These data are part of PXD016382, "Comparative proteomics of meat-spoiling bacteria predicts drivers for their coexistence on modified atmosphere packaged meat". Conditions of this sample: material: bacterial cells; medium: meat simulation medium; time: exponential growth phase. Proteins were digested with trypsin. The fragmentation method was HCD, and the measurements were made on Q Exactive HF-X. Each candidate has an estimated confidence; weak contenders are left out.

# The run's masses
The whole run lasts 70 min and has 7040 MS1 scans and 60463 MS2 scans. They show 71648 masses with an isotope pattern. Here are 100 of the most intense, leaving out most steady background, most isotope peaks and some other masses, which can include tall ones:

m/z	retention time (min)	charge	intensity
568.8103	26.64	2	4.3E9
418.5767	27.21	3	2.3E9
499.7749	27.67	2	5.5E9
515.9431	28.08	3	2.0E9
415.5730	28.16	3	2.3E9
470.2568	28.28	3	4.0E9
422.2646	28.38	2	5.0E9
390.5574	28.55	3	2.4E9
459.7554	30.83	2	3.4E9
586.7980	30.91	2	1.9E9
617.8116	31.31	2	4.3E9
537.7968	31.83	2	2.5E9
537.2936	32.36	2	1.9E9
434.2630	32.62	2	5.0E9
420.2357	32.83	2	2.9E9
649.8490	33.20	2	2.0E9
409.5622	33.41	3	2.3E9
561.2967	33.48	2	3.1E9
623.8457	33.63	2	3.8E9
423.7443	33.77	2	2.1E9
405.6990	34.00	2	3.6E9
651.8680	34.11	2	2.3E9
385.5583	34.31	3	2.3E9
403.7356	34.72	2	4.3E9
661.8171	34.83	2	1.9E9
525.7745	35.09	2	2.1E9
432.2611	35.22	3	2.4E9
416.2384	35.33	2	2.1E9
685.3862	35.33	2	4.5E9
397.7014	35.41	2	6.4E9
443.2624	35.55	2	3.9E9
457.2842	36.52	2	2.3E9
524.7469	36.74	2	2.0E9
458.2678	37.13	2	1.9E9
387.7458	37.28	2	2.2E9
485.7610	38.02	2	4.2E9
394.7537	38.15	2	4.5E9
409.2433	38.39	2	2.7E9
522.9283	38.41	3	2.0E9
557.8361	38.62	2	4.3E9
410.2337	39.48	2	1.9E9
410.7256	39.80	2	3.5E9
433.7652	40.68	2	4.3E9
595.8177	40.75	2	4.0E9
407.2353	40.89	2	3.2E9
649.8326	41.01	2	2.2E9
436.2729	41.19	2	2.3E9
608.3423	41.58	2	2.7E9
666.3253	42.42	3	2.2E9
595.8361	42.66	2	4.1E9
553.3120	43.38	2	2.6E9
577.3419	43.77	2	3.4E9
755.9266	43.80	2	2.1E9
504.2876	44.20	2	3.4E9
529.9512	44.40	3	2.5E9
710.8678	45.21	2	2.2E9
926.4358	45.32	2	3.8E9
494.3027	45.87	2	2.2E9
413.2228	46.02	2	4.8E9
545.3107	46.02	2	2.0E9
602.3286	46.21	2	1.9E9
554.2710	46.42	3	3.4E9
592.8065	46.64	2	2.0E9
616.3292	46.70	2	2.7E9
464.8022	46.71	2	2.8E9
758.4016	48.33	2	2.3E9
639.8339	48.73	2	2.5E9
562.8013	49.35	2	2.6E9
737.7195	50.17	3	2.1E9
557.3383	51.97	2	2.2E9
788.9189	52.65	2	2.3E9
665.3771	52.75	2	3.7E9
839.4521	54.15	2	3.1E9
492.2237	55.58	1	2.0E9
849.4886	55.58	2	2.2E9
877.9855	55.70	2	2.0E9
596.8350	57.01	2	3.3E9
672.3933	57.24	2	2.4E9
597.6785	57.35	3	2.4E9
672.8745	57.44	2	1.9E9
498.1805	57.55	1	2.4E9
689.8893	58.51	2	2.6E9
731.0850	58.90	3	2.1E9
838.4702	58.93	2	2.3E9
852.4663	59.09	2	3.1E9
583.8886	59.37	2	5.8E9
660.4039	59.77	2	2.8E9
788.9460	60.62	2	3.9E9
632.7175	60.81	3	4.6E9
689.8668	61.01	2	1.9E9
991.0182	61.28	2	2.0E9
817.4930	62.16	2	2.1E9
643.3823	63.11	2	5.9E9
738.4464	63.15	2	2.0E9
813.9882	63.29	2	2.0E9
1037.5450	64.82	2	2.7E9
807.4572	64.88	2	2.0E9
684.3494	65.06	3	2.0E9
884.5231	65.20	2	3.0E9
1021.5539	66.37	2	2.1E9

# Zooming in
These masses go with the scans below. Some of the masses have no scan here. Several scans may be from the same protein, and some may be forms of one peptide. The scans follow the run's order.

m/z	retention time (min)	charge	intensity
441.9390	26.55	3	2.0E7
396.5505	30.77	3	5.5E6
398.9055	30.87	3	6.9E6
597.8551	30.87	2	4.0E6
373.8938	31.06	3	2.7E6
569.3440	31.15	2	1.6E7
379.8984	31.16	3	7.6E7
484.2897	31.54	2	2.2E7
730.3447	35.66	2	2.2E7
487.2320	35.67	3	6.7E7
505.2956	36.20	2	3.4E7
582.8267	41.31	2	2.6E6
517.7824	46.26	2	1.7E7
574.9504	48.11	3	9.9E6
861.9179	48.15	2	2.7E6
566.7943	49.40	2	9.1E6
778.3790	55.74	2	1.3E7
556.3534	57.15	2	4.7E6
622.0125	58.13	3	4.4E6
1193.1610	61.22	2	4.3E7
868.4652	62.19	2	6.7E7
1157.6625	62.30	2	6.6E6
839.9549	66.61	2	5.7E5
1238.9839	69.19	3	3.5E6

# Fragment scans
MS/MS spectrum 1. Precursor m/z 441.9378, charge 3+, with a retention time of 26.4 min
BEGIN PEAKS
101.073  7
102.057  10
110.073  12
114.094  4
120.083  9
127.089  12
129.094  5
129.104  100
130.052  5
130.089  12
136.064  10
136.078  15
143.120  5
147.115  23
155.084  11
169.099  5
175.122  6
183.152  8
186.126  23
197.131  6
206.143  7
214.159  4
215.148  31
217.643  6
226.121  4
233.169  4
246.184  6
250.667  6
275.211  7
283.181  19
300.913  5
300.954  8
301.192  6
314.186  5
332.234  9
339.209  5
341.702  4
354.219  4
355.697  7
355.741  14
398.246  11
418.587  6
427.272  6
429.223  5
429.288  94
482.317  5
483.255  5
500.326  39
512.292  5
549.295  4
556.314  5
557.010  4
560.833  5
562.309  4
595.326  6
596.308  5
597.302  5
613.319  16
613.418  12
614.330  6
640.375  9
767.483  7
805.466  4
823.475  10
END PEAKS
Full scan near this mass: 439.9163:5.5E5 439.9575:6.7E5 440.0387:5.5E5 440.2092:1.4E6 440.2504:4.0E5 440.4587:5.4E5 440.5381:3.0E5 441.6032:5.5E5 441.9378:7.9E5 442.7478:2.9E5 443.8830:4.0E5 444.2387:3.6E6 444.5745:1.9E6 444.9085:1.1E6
Peak annotations: 129.104 y1-H2O | 429.288 y4 | 500.326 y5 | 215.148 y4²⁺ | 147.115 y1 | 186.126 b2 | 283.181 int PGK | 127.089 int GP-CO | 613.418 y6 | 130.089 y1-NH3 | 155.084 int GP | 823.475 b8 | 102.057 immonium E | 332.234 y3 | 767.483 y8 | 275.211 y2 | 101.073 immonium Q | 355.697 b7²⁺ | 427.272 b4 | 595.326 b6-H2O | 250.667 y5²⁺ | 596.308 b6-NH3 | 169.099 b2-NH3 | 314.186 b3 | 556.314 b5 | 339.209 int GPLA | 560.833 y11-NH3²⁺ | 354.219 int APGK | 226.121 int APG | 805.466 b8-H2O
Candidates, best first: {"GKQIEGPLAPGKK with an M+1 precursor": "99%"}

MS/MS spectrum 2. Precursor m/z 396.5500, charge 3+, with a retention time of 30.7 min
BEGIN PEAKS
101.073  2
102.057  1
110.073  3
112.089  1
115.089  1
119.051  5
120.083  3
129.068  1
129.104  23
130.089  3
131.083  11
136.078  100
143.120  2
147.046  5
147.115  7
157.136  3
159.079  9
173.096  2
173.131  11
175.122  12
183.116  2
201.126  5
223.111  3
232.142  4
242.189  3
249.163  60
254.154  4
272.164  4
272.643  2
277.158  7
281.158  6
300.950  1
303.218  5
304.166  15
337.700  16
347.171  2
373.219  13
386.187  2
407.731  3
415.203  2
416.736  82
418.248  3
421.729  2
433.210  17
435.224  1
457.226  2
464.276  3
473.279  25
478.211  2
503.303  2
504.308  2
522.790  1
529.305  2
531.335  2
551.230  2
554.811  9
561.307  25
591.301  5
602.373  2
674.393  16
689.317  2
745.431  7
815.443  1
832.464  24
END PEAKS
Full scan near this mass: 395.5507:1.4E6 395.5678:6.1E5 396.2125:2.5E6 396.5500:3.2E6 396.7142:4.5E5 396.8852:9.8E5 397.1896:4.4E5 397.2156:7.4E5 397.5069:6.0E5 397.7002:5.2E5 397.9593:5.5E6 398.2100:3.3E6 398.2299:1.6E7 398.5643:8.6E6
Peak annotations: 175.122 y1 | 303.218 y2 | 418.248 y3 | 120.083 immonium F | 101.073 immonium Q | 602.373 y5 | 531.335 y4 | 112.089 immonium R-NH3
Candidates, best first: {"(-17.03)-QQFAQAIDKR": "90%"}

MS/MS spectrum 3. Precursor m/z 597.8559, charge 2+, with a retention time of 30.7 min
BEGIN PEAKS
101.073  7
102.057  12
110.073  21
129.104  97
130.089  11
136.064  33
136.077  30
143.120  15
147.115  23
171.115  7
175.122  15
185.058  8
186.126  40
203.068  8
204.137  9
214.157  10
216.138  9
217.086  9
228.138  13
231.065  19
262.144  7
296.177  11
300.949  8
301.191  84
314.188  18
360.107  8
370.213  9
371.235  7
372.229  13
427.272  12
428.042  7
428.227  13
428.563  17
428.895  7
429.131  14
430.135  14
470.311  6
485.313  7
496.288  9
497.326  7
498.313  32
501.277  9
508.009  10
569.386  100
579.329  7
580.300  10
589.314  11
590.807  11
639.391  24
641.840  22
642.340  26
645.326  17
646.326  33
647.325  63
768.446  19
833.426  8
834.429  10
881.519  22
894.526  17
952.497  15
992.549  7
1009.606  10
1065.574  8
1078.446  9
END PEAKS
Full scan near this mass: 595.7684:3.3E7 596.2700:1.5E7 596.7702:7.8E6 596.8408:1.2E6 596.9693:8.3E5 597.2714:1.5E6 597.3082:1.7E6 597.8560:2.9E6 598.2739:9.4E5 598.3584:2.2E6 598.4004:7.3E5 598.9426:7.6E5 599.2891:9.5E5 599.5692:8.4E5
Peak annotations: 129.104 y1-H2O | 301.191 y3 | 186.126 b2 | 639.391 y7 | 147.115 y1 | 881.519 y9 | 314.188 b3 | 372.229 y4 | 427.272 b4 | 102.057 immonium E | 130.089 y1-NH3 | 296.177 b3-H2O | 496.288 b10²⁺ | 204.137 y2 | 101.073 immonium Q | 485.313 y5 | 992.549 y10-NH3
Candidates, best first: {"GKQIEGPLAPGK": "99%"}

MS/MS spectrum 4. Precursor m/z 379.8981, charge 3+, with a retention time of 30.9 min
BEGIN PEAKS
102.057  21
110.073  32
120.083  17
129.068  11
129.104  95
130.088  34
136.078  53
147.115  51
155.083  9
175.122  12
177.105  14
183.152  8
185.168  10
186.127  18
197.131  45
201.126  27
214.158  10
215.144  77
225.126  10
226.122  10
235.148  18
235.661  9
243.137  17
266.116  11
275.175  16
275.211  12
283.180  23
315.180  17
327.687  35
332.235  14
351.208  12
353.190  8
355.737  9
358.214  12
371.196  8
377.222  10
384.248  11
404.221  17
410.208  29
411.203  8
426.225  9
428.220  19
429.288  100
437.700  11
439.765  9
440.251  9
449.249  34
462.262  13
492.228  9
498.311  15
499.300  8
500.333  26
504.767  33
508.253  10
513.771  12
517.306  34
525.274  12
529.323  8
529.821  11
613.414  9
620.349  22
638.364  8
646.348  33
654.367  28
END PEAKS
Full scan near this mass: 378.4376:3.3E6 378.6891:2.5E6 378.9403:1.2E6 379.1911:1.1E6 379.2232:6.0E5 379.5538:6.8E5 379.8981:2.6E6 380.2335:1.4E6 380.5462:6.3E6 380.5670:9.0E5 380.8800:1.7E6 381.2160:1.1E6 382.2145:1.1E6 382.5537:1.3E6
Peak annotations: 429.288 y4 | 129.104 y1-H2O | 215.144 y4²⁺ | 147.115 y1 | 130.088 y1-NH3 | 410.208 b4-H2O | 283.180 int PGK | 620.349 b6-H2O | 102.057 immonium E | 428.220 b4 | 332.235 y3 | 275.211 y2 | 525.274 b5 | 384.248 y8²⁺ | 214.158 a2 | 225.126 b2-NH3 | 508.253 b5-NH3 | 226.122 int APG | 355.737 y7²⁺ | 613.414 y6 | 439.765 y9-H2O²⁺ | 371.196 b3 | 638.364 b6 | 353.190 b3-H2O
Candidates, best first: {"QIEGPLAPGKK": "99%"}
Probable second peptide in the scan: LEGSVHIEGAK, 3+, precursor 380.55. Ions: 243.137 b2 | 275.175 y3 | 404.221 y4 | 517.306 y5 | 654.367 y6

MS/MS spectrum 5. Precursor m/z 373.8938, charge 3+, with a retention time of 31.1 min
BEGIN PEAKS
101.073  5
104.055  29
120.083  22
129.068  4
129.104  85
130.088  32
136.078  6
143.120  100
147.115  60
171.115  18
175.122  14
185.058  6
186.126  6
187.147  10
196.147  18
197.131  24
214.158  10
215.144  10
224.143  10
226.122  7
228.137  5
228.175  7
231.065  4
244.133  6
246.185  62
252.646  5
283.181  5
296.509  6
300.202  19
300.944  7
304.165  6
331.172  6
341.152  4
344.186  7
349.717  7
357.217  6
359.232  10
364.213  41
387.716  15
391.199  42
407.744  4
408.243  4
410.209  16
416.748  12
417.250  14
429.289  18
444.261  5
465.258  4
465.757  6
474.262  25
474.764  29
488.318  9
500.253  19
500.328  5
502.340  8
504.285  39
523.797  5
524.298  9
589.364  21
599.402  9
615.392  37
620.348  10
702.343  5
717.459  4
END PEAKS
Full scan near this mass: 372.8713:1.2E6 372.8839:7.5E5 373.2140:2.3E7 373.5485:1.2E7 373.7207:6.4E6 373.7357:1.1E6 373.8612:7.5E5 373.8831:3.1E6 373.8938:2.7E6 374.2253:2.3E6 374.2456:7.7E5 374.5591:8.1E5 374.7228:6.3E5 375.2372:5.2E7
Peak annotations: 129.104 y1-H2O | 147.115 y1 | 130.088 y1-NH3 | 429.289 y4 | 410.209 b4 | 215.144 y4²⁺ | 620.348 b6 | 224.143 b2-H2O | 214.158 a2 | 101.073 a1 | 500.328 y5
Candidates, best first: {"QIE(-18.01)GPLAPGKK": "35%"}

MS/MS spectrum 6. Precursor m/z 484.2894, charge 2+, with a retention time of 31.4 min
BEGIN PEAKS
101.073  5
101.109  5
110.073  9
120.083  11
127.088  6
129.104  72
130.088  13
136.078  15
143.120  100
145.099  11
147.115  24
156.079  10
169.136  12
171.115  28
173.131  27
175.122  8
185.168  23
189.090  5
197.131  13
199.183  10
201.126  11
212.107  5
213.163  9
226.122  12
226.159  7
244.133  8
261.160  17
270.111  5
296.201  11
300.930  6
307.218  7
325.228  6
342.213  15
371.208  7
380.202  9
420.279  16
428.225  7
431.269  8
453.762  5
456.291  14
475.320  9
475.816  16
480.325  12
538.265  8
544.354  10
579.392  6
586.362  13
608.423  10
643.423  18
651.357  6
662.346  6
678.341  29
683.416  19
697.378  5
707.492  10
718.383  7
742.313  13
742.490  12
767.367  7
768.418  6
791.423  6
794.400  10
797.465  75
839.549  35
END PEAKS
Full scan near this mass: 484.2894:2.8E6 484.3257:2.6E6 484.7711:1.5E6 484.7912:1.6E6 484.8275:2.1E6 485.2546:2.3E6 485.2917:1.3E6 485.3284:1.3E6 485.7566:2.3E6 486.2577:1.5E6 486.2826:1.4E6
Peak annotations: 143.120 a2 | 797.465 y9 | 129.104 y1-H2O | 171.115 b2 | 147.115 y1 | 683.416 y7 | 342.213 y7²⁺ | 130.088 y1-NH3 | 586.362 y6 | 101.109 immonium K | 212.107 int GGP
Candidates, best first: {"AVGGPPASAIK": "90%"}
Probable second peptide in the scan: KPVVLAVNK, 2+, precursor 484.33. Ions: 226.159 b2 | 261.160 y2 | 325.228 b3 | 431.269 y4 | 544.354 y5 | 608.423 b6 | 643.423 y6 | 707.492 b7 | 742.490 y7 | 839.549 y8

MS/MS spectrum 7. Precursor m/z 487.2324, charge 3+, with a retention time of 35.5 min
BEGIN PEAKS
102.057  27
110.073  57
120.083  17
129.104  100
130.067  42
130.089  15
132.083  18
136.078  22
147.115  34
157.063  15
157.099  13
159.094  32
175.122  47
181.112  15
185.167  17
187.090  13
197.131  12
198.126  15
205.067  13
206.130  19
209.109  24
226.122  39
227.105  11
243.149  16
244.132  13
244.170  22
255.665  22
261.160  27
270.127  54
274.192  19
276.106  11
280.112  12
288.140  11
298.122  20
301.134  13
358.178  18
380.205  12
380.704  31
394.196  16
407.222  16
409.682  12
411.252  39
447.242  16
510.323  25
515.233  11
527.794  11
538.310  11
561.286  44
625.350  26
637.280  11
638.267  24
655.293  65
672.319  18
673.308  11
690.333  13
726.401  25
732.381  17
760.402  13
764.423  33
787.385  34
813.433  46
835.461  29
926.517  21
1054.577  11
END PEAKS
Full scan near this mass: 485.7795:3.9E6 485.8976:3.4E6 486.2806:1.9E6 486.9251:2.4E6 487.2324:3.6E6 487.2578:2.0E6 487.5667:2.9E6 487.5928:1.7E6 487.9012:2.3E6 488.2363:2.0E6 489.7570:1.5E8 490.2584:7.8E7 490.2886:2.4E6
Peak annotations: 129.104 y1-H2O | 655.293 b5-H2O | 561.286 y4 | 787.385 y6 | 147.115 y1 | 159.094 immonium W | 261.160 y2 | 102.057 a1 | 298.122 b2-H2O | 358.178 int NKD | 672.319 y5-H2O | 243.149 y2-H2O | 394.196 y6²⁺ | 447.242 y3 | 130.089 y1-NH3 | 690.333 y5 | 244.132 y2-NH3 | 288.140 a2 | 673.308 b5
Candidates, best first: {"EWNKDPENWNK": "99%"}
Probable second peptide in the scan: VGTM(+15.99)GALSTDVHVR, 3+, precursor 486.92. Ions: 157.099 b2 | 175.122 y1 | 274.192 y2 | 411.252 y3 | 510.323 y4 | 625.350 y5 | 726.401 y6 | 813.433 y7 | 926.517 y8 | 1054.577 y10

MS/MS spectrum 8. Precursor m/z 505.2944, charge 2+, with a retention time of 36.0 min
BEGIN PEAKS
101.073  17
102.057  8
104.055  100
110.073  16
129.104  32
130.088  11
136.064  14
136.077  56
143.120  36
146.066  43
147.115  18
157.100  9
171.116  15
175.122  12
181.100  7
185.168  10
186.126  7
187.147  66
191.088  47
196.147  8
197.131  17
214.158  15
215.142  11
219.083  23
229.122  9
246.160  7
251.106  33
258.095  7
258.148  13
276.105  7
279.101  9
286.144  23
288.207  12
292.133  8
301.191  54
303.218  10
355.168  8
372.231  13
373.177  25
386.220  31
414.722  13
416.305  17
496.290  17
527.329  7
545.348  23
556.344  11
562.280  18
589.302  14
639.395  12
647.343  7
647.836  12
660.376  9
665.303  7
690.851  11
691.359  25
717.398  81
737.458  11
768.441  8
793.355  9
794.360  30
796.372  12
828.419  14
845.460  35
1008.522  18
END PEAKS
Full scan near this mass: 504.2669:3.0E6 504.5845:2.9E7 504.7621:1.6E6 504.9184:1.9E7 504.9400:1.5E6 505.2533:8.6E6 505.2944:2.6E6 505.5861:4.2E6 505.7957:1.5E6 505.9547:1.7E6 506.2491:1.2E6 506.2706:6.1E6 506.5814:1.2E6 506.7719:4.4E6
Compared with scan 3, the neutral mass is about 185.12 Da lighter. The peaks in common include scan 3's y1, y3, y4 and y7.
Peak annotations: 301.191 y3 | 845.460 b9-H2O | 147.115 y1 | 496.290 prec-H2O²⁺ | 101.073 a1 | 214.158 a2 | 372.231 y4 | 639.395 y7 | 130.088 y1-NH3
Candidates, best first: {"QIEGPLAPGK": "90%"}

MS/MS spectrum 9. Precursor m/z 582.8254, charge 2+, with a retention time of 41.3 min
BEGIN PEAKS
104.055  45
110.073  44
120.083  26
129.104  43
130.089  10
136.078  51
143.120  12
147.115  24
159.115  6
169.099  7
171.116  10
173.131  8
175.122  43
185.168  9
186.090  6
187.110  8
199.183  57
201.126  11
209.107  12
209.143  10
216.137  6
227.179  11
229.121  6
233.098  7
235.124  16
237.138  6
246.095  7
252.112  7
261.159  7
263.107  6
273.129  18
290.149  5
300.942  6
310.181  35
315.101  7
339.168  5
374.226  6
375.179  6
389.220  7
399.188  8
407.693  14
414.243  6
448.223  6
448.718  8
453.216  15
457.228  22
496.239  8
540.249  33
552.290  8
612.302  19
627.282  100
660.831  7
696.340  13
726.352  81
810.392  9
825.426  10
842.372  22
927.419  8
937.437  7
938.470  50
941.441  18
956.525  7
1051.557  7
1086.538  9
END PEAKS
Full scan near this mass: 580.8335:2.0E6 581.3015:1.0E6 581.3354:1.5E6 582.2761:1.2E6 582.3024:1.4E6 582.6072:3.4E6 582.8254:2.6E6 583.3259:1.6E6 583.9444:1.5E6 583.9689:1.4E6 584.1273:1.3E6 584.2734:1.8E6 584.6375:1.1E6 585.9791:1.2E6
Peak annotations: 199.183 a2 | 136.078 immonium Y | 938.470 y9 | 129.104 y1-H2O | 147.115 y1 | 227.179 b2 | 130.089 y1-NH3 | 552.290 y5 | 187.110 y2-NH3 | 1051.557 y10 | 389.220 y4 | 261.159 y3
Candidates, best first: {"IIGTDLYQGGK": "99%"}

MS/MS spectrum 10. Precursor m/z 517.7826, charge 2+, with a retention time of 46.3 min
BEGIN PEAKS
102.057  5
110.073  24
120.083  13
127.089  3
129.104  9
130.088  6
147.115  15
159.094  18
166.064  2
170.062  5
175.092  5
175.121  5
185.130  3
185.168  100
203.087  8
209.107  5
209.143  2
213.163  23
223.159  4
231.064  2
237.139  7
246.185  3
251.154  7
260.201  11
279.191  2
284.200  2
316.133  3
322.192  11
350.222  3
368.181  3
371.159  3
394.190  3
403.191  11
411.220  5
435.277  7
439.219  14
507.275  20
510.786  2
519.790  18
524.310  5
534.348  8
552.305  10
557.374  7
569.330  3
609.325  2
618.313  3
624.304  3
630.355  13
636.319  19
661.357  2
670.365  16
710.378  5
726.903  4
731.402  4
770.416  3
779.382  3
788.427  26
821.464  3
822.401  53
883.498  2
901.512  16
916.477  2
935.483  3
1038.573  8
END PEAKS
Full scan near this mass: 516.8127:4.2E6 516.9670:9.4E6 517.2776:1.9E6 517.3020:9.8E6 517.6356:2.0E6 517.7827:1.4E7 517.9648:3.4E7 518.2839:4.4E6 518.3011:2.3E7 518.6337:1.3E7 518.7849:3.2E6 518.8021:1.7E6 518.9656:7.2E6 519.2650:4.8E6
Peak annotations: 185.168 a2 | 822.401 y6 | 213.163 b2 | 507.275 y4 | 636.319 y5 | 159.094 immonium W | 120.083 immonium F | 322.192 y2 | 403.191 y6-NH3²⁺ | 175.121 y1 | 102.057 immonium E | 935.483 y7 | 316.133 int WE | 618.313 y5-H2O
Candidates, best first: {"VIWEGQFR": "99%"}
Probable second peptide in the scan: AHILVVDDEPTIVK, 3+, precursor 516.97. Ions: 147.115 y1 | 209.107 b2 | 246.185 y2 | 435.277 b4 | 534.348 b5 | 557.374 y5 | 916.477 y8

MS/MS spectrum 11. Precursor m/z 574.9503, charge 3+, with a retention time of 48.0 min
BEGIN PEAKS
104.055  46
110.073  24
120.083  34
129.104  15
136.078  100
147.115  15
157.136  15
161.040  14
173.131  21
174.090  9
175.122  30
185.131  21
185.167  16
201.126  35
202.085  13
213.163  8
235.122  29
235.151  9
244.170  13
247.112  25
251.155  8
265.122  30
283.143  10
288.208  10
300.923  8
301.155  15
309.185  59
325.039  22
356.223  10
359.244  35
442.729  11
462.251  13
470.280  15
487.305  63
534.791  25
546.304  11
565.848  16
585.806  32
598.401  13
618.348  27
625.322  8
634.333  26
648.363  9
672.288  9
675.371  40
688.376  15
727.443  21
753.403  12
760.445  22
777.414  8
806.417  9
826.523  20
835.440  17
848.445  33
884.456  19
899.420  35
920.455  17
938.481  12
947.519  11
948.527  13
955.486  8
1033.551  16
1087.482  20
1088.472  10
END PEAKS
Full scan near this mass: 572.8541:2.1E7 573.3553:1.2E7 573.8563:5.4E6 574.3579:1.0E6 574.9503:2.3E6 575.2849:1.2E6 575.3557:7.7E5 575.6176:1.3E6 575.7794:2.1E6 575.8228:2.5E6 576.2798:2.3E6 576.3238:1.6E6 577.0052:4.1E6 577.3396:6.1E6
Peak annotations: 136.078 immonium Y | 487.305 y4 | 104.055 immonium M | 675.371 y6 | 359.244 y3 | 899.420 b7-H2O | 585.806 y10²⁺ | 265.122 a2 | 175.122 y1 | 235.122 int PH | 618.348 y5 | 634.333 y11²⁺ | 110.073 immonium H | 185.131 int AI | 1087.482 b9-H2O | 920.455 y8 | 1033.551 y9 | 157.136 int AI-CO | 470.280 y4-NH3 | 462.251 int PHLN | 1088.472 b9-NH3 | 288.208 y2 | 672.288 b5-H2O | 806.417 y7 | 251.155 int HL
Candidates, best first: {"EYYPHLNMGMQAIR": "99%"}

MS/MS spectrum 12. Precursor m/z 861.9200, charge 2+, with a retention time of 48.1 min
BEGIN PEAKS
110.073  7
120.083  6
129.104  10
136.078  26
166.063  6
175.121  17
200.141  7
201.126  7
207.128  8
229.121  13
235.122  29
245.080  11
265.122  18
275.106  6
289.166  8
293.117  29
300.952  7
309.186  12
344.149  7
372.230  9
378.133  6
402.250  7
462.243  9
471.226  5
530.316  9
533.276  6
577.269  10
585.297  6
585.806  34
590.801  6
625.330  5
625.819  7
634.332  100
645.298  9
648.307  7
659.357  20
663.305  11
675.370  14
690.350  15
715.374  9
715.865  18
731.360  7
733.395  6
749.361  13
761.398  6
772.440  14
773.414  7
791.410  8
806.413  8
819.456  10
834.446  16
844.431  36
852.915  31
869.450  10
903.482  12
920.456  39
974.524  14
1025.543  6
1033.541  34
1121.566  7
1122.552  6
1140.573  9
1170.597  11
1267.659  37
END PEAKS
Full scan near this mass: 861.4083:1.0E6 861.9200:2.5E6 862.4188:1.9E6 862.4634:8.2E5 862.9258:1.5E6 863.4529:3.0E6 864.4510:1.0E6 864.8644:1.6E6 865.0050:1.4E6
Same neutral mass as scan 11, at another charge and at about the same time. Shared peaks include scan 11's y1, y6, y7, y8, y9, y10²⁺ and y11²⁺.
Peak annotations: 634.332 y11²⁺ | 920.456 y8 | 1267.659 y11 | 1033.541 y9 | 585.806 y10²⁺ | 852.915 prec-H2O²⁺ | 293.117 b2 | 235.122 int PH | 136.078 immonium Y | 715.865 y12²⁺ | 265.122 a2 | 175.121 y1 | 675.370 y6 | 1170.597 y10 | 806.413 y7 | 207.128 int PH-CO | 625.819 y11-NH3²⁺ | 110.073 immonium H | 275.106 b2-H2O
Candidates, best first: {"EYYPHLNMGMQAIR": "99%"}

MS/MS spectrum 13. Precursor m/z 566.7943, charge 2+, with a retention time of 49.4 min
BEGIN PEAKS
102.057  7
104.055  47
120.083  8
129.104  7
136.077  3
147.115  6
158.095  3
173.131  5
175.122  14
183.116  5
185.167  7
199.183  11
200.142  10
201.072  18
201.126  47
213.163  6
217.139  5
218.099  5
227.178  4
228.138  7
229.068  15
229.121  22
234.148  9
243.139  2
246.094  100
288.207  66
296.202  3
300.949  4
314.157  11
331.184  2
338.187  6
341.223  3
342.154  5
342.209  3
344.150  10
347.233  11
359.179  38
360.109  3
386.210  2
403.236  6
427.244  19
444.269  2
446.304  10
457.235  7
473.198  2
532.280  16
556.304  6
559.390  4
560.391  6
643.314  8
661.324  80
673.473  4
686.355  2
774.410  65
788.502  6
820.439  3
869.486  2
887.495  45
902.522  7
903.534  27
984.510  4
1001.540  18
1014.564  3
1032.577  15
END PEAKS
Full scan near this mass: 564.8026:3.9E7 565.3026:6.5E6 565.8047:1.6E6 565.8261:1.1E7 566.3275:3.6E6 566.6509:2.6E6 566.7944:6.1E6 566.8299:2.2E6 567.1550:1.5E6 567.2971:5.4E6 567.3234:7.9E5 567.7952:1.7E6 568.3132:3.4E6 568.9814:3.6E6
Peak annotations: 246.094 b2 | 661.324 y5 | 288.207 y2 | 774.410 y6 | 104.055 immonium M | 887.495 y7 | 359.179 b3 | 1001.540 y8 | 532.280 y4 | 229.068 b2-NH3 | 175.122 y1 | 199.183 int LI-CO | 200.142 int NL-CO | 643.314 y5-H2O | 228.138 int NL | 102.057 immonium E | 403.236 y3 | 218.099 a2 | 342.154 b3-NH3 | 227.178 int LI | 984.510 y8-NH3 | 158.095 y1-NH3 | 341.223 int NLI | 243.139 int IE | 869.486 y7-H2O | 331.184 a3 | 386.210 y3-NH3
Candidates, best first: {"MNLIEEDLR": "99%"}
Probable second peptide in the scan: VEDDLIVLSK, 2+, precursor 565.83. Ions: 147.115 y1 | 229.121 b2 | 234.148 y2 | 344.150 b3 | 347.233 y3 | 446.304 y4 | 559.390 y5

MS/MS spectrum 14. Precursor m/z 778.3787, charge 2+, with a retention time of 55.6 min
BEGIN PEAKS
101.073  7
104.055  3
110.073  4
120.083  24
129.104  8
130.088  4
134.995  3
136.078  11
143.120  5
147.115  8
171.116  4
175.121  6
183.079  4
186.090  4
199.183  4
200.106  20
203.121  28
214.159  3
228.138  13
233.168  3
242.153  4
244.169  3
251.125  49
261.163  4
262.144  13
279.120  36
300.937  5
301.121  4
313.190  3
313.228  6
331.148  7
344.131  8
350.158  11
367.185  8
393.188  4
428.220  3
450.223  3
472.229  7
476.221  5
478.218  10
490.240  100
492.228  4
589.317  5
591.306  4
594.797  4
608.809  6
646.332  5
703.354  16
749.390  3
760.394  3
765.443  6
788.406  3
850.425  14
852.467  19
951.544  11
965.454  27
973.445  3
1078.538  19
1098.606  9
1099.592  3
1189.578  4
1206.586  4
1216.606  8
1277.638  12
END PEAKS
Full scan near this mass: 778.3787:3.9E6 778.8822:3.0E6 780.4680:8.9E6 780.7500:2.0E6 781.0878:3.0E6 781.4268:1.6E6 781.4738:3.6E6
Peak annotations: 490.240 y4 | 251.125 a2 | 279.120 b2 | 965.454 y9 | 120.083 immonium F | 200.106 int AQ | 1078.538 y10 | 703.354 y7 | 850.425 y8 | 262.144 y2 | 1277.638 y12 | 350.158 b3 | 478.218 b4 | 129.104 y1-H2O | 147.115 y1 | 344.131 int PMD | 331.148 int MAQ | 101.073 immonium Q | 472.229 y4-H2O | 646.332 y6 | 393.188 y3 | 591.306 b5 | 1189.578 y11-NH3 | 594.797 y11-H2O²⁺ | 130.088 y1-NH3 | 242.153 int QI | 428.220 int AQID | 313.190 int AQI | 104.055 immonium M | 450.223 a4 | 214.159 int QI-CO
Candidates, best first: {"FMAQIDFGGVPMDK": "99%"}

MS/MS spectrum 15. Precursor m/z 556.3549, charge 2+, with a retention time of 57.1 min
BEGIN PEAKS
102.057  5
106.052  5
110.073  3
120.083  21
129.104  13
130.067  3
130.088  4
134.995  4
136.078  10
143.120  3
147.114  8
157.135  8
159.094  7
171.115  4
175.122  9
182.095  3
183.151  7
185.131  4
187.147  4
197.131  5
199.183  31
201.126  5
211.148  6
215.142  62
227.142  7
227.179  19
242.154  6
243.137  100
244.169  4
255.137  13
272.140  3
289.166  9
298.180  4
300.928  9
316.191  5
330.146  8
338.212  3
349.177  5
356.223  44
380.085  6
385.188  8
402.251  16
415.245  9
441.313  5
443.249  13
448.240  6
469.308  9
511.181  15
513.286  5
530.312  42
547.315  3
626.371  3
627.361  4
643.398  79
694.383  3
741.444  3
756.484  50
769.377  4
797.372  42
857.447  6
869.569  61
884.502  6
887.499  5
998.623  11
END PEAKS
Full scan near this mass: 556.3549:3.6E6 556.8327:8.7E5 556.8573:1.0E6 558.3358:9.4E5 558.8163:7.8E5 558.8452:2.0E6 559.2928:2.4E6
Peak annotations: 243.137 b2 | 643.398 y5 | 215.142 a2 | 869.569 y7 | 756.484 y6 | 356.223 b3 | 530.312 y4 | 199.183 int LL-CO | 227.179 int LL | 402.251 y3 | 175.122 y1 | 289.166 y2 | 469.308 b4 | 242.154 int LQ | 441.313 a4 | 102.057 immonium E | 513.286 y4-NH3 | 272.140 y2-NH3 | 626.371 y5-NH3 | 338.212 b3-H2O
Candidates, best first: {"LELLLQLNR": "99%"}

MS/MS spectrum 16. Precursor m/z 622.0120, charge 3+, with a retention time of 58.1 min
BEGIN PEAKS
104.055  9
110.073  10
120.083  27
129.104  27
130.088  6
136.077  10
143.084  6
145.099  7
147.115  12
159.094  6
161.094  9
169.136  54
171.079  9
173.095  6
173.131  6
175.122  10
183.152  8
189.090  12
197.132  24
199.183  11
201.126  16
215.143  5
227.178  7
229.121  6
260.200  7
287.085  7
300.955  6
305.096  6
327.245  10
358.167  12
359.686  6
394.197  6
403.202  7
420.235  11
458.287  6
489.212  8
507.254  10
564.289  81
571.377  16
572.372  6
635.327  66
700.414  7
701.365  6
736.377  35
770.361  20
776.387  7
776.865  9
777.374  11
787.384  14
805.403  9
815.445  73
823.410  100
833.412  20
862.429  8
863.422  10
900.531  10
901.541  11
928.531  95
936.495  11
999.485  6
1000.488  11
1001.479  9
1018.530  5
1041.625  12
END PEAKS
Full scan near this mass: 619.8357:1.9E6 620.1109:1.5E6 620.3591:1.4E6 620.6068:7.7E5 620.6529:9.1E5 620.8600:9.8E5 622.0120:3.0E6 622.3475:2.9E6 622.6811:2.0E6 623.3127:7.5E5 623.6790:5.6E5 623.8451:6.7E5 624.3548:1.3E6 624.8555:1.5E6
Peak annotations: 823.410 y8 | 928.531 b8 | 564.289 y5 | 815.445 b7 | 635.327 y6 | 736.377 y7 | 129.104 y1-H2O | 201.126 int IS | 571.377 b5 | 147.115 y1 | 189.090 int ST | 358.167 int IED | 1041.625 b9 | 199.183 int LI-CO | 936.495 y9 | 420.235 y3 | 901.541 a8 13C | 327.245 b3 | 900.531 a8 | 171.079 int ST-H2O | 161.094 int ST-CO | 805.403 y8-H2O | 104.055 immonium M | 489.212 int MIED | 227.178 int LI | 700.414 b6 | 145.099 int TA-CO | 287.085 int GSC(+57.02)-H2O | 260.200 y2 | 359.686 y7-H2O²⁺ | 458.287 b4 | 173.095 int TA | 229.121 int DL | 130.088 y1-NH3 | 173.131 int IS-CO | 305.096 int GSC(+57.02)
Candidates, best first: {"KVVMIEDLISTAGSC(+57.02)LK": "99%"}

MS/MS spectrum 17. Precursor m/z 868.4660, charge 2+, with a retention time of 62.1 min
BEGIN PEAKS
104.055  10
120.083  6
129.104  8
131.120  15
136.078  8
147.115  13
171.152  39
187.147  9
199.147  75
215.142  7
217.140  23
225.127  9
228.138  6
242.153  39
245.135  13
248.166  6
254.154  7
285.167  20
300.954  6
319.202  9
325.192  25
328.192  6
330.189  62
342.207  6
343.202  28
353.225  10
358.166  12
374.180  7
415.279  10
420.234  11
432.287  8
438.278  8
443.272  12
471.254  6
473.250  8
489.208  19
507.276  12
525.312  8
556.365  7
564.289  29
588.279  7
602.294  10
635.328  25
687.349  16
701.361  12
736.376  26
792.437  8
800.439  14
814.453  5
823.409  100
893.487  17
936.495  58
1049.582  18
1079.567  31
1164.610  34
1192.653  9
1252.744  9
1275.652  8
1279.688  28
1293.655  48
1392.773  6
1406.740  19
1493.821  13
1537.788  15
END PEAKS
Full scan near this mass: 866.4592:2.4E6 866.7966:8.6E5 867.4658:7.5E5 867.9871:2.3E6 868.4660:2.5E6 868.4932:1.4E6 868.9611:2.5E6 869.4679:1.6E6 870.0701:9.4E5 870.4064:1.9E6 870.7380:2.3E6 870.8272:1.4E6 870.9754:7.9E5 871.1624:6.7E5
Against scan 16, the neutral mass is about 128.10 Da lighter. Shared peaks include that scan's y1, y3, y5, y6, y7, y8 and y9. Shifted by that mass: that scan's b3 to 199.147 (b2 here), b4 to 330.189 (b3 here), b5 to 443.272 (b4 here), b7 to 687.349 (b6 here), b8 to 800.439 (b7 here).
Peak annotations: 823.409 y8 | 199.147 b2 | 330.189 b3 | 936.495 y9 | 1293.655 y12 | 171.152 a2 | 1164.610 y11 | 564.289 y5 | 736.376 y7 | 635.328 y6 | 217.140 int MI-CO | 1406.740 y13 | 489.208 int MIED | 1049.582 y10 | 687.349 b6 | 1537.788 y14 | 800.439 b7 | 147.115 y1 | 245.135 int MI | 358.166 int IED | 443.272 b4 | 420.234 y3 | 104.055 immonium M | 415.279 a4 | 129.104 y1-H2O | 1275.652 y12-H2O | 473.250 int VMIE | 374.180 int MIE | 471.254 int IEDL | 342.207 int DLI
Candidates, best first: {"VVMIEDLISTAGSC(+57.02)LK": "99%"}

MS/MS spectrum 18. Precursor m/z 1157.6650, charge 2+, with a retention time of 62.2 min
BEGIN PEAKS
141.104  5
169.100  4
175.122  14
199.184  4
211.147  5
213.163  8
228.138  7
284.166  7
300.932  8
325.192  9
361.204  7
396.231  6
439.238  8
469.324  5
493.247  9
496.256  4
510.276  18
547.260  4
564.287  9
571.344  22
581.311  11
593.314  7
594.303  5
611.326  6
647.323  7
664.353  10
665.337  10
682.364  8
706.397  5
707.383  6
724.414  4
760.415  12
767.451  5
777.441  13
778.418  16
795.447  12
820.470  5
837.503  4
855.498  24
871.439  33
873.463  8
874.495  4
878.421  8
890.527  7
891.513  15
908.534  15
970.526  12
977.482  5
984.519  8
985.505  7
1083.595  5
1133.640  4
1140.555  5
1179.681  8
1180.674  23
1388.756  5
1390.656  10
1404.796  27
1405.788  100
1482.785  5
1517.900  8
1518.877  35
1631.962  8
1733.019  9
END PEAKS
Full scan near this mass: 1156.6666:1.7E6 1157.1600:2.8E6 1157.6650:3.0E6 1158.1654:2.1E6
Peak annotations: 1405.788 y12 | 1518.877 y13 | 855.498 y7 | 1180.674 y10 | 571.344 y4 | 510.276 b5 | 778.418 b8-NH3 | 908.534 b9 | 891.513 b9-NH3 | 175.122 y1 | 777.441 b8-H2O | 795.447 b8 | 970.526 y8 | 581.311 b6 | 665.337 b7-NH3 | 664.353 b7-H2O | 325.192 int PLN | 564.287 b6-NH3 | 493.247 b5-NH3 | 1631.962 y14 | 682.364 b7 | 439.238 int PLNN | 890.527 b9-H2O | 361.204 y2 | 396.231 b4 | 611.326 int PLNNAT | 141.104 a2 | 1388.756 y12-NH3 | 767.451 a8 | 1133.640 b11 | 169.100 b2
Candidates, best first: {"APLNNATILPQPLN(+0.98)GNLPIWR with an M+1 precursor": "90%"}

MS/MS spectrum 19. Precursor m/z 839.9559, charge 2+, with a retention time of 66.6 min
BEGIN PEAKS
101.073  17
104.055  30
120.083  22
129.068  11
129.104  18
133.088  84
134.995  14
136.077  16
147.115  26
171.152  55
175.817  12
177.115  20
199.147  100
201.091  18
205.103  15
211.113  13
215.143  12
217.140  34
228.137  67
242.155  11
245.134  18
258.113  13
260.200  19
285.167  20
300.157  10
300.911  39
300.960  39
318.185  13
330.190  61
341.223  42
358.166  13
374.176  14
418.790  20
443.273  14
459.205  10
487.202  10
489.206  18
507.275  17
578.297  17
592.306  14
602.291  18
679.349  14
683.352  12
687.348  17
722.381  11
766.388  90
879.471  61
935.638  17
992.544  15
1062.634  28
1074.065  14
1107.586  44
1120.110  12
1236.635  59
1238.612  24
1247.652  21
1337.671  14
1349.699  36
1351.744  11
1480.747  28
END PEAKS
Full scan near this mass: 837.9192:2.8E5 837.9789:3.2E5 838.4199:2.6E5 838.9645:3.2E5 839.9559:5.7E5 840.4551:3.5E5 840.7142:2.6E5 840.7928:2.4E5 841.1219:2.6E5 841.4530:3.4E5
Against scan 17, the neutral mass is about 57.02 Da lighter. The peaks in common include scan 17's b2, b3, b4, b6 and y1. Shifted by that mass: that scan's y5 to 507.275, y6 to 578.297, y7 to 679.349, y8 to 766.388, y9 to 879.471.
Peak annotations: 199.147 b2 | 766.388 y8 | 330.190 b3 | 879.471 y9 | 1236.635 y12 | 171.152 a2 | 1107.586 y11 | 1349.699 y13 | 217.140 int MI-CO | 104.055 immonium M | 1480.747 y14 | 147.115 y1 | 260.200 y2 | 129.104 y1-H2O | 245.134 int MI | 489.206 int MIED | 687.348 b6 | 578.297 y6 | 507.275 y5 | 101.073 int AG-CO | 992.544 y10 | 374.176 int MIE | 679.349 y7 | 443.273 b4 | 358.166 int IED | 129.068 int AG
Candidates, best first: {"VVMIEDLISTAGSCLK": "99%"}

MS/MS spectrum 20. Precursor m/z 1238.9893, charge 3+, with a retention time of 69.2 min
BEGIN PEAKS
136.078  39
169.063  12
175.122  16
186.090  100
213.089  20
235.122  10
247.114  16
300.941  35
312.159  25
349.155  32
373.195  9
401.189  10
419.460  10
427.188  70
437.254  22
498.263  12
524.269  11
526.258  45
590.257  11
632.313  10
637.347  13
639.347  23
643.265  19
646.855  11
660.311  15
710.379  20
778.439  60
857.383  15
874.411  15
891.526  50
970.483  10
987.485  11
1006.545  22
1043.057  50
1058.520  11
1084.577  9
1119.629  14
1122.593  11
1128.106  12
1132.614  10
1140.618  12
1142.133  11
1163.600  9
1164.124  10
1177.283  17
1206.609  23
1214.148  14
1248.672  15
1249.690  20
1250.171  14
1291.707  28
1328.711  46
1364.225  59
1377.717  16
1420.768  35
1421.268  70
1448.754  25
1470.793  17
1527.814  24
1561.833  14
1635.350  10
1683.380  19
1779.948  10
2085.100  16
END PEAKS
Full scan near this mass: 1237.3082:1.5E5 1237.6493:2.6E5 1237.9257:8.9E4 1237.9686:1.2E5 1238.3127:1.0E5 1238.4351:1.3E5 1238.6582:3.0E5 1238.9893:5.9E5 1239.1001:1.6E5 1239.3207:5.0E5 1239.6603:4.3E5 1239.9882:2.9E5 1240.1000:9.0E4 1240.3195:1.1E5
Peak annotations: 186.090 b2 | 1421.268 y27²⁺ 13C | 427.188 int PDVD | 778.439 y6 | 1364.225 y26²⁺ | 1043.057 y18²⁺ | 891.526 y7 | 1328.711 y25²⁺ | 526.258 int PDVDV | 136.078 immonium Y | 1420.768 y27²⁺ | 349.155 b3 | 312.159 int PDV | 1448.754 y12 | 1527.814 y29²⁺ | 437.254 y3 | 1006.545 y8 | 213.089 int PD | 1249.690 y23²⁺ | 1683.380 y32²⁺ | 175.122 y1 | 2085.100 y18 | 1377.717 y11 | 857.383 b8-NH3 | 1248.672 y10 | 660.311 b6 | 874.411 b8 | 1214.148 y22²⁺ | 1119.629 y9 | 1561.833 y13 | 637.347 int PHAAFI | 1128.106 y20²⁺ | 169.063 b2-NH3 | 987.485 b9 | 1058.520 b10 | 524.269 int PHAAF | 1122.593 y32³⁺ | 632.313 a6 | 235.122 int PH | 1779.948 y15
Candidates, best first: {"ANYPDVDVIAGTATAGIPHAAFIAEELDLPMIYVR with an M+1 precursor": "99%"}

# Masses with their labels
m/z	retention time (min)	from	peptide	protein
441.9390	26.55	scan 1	GKQIEGPLAPGKK with an M+1 precursor	pyrE
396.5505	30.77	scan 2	(-17.03)-QQFAQAIDKR	LLM class flavin-dependent oxidoreductase (A0A1D2LN80)
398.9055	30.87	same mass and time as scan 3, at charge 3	GKQIEGPLAPGK	pyrE
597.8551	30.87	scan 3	GKQIEGPLAPGK	pyrE
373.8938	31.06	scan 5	QIE(-18.01)GPLAPGKK (only a guess)	pyrE, if the peptide is right
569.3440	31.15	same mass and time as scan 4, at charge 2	QIEGPLAPGKK	pyrE
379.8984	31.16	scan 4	QIEGPLAPGKK	pyrE
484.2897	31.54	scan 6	AVGGPPASAIK	LLM class flavin-dependent oxidoreductase (A0A1D2LN80)
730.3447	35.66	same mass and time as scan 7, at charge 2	EWNKDPENWNK	pyrE
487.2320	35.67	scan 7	EWNKDPENWNK	pyrE
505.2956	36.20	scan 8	QIEGPLAPGK	pyrE
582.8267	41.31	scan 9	IIGTDLYQGGK	Lipocalin-like domain-containing protein (A0A1D2L6U9)
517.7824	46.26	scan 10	VIWEGQFR	LLM class flavin-dependent oxidoreductase (A0A1D2LN80)
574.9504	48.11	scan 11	EYYPHLNMGMQAIR	LLM class flavin-dependent oxidoreductase (A0A1D2LN80)
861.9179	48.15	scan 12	EYYPHLNMGMQAIR	LLM class flavin-dependent oxidoreductase (A0A1D2LN80)
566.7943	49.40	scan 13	MNLIEEDLR	GNAT family N-acetyltransferase (A0A1D2JQN5)
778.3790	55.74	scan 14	FMAQIDFGGVPMDK	LLM class flavin-dependent oxidoreductase (A0A1D2LN80)
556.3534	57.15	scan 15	LELLLQLNR	LLM class flavin-dependent oxidoreductase (A0A1D2LN80)
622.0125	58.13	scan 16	KVVMIEDLISTAGSC(+57.02)LK	pyrE
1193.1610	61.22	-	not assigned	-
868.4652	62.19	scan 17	VVMIEDLISTAGSC(+57.02)LK	pyrE
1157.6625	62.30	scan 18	APLNNATILPQPLN(+0.98)GNLPIWR with an M+1 precursor	LLM class flavin-dependent oxidoreductase (A0A1D2LN80)
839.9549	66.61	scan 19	VVMIEDLISTAGSCLK	pyrE
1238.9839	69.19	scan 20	ANYPDVDVIAGTATAGIPHAAFIAEELDLPMIYVR with an M+1 precursor	pyrE

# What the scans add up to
- Scans 1, 3, 4, 7, 8, 16, 17, 19 and 20: 8 peptides of Orotate phosphoribosyltransferase (pyrE, A0A1D2LXV8). These scans cover residues 62-96, 105-133 and 199-209 of its 209 residues. Scan 5 may belong here too.
- Scans 2, 6, 10, 11, 12, 14, 15 and 18: 7 peptides of LLM class flavin-dependent oxidoreductase (CNY62_03525, A0A1D2LN80). These scans cover residues 148-156, 160-199, 260-273, 280-289 and 316-329 of its 351 residues.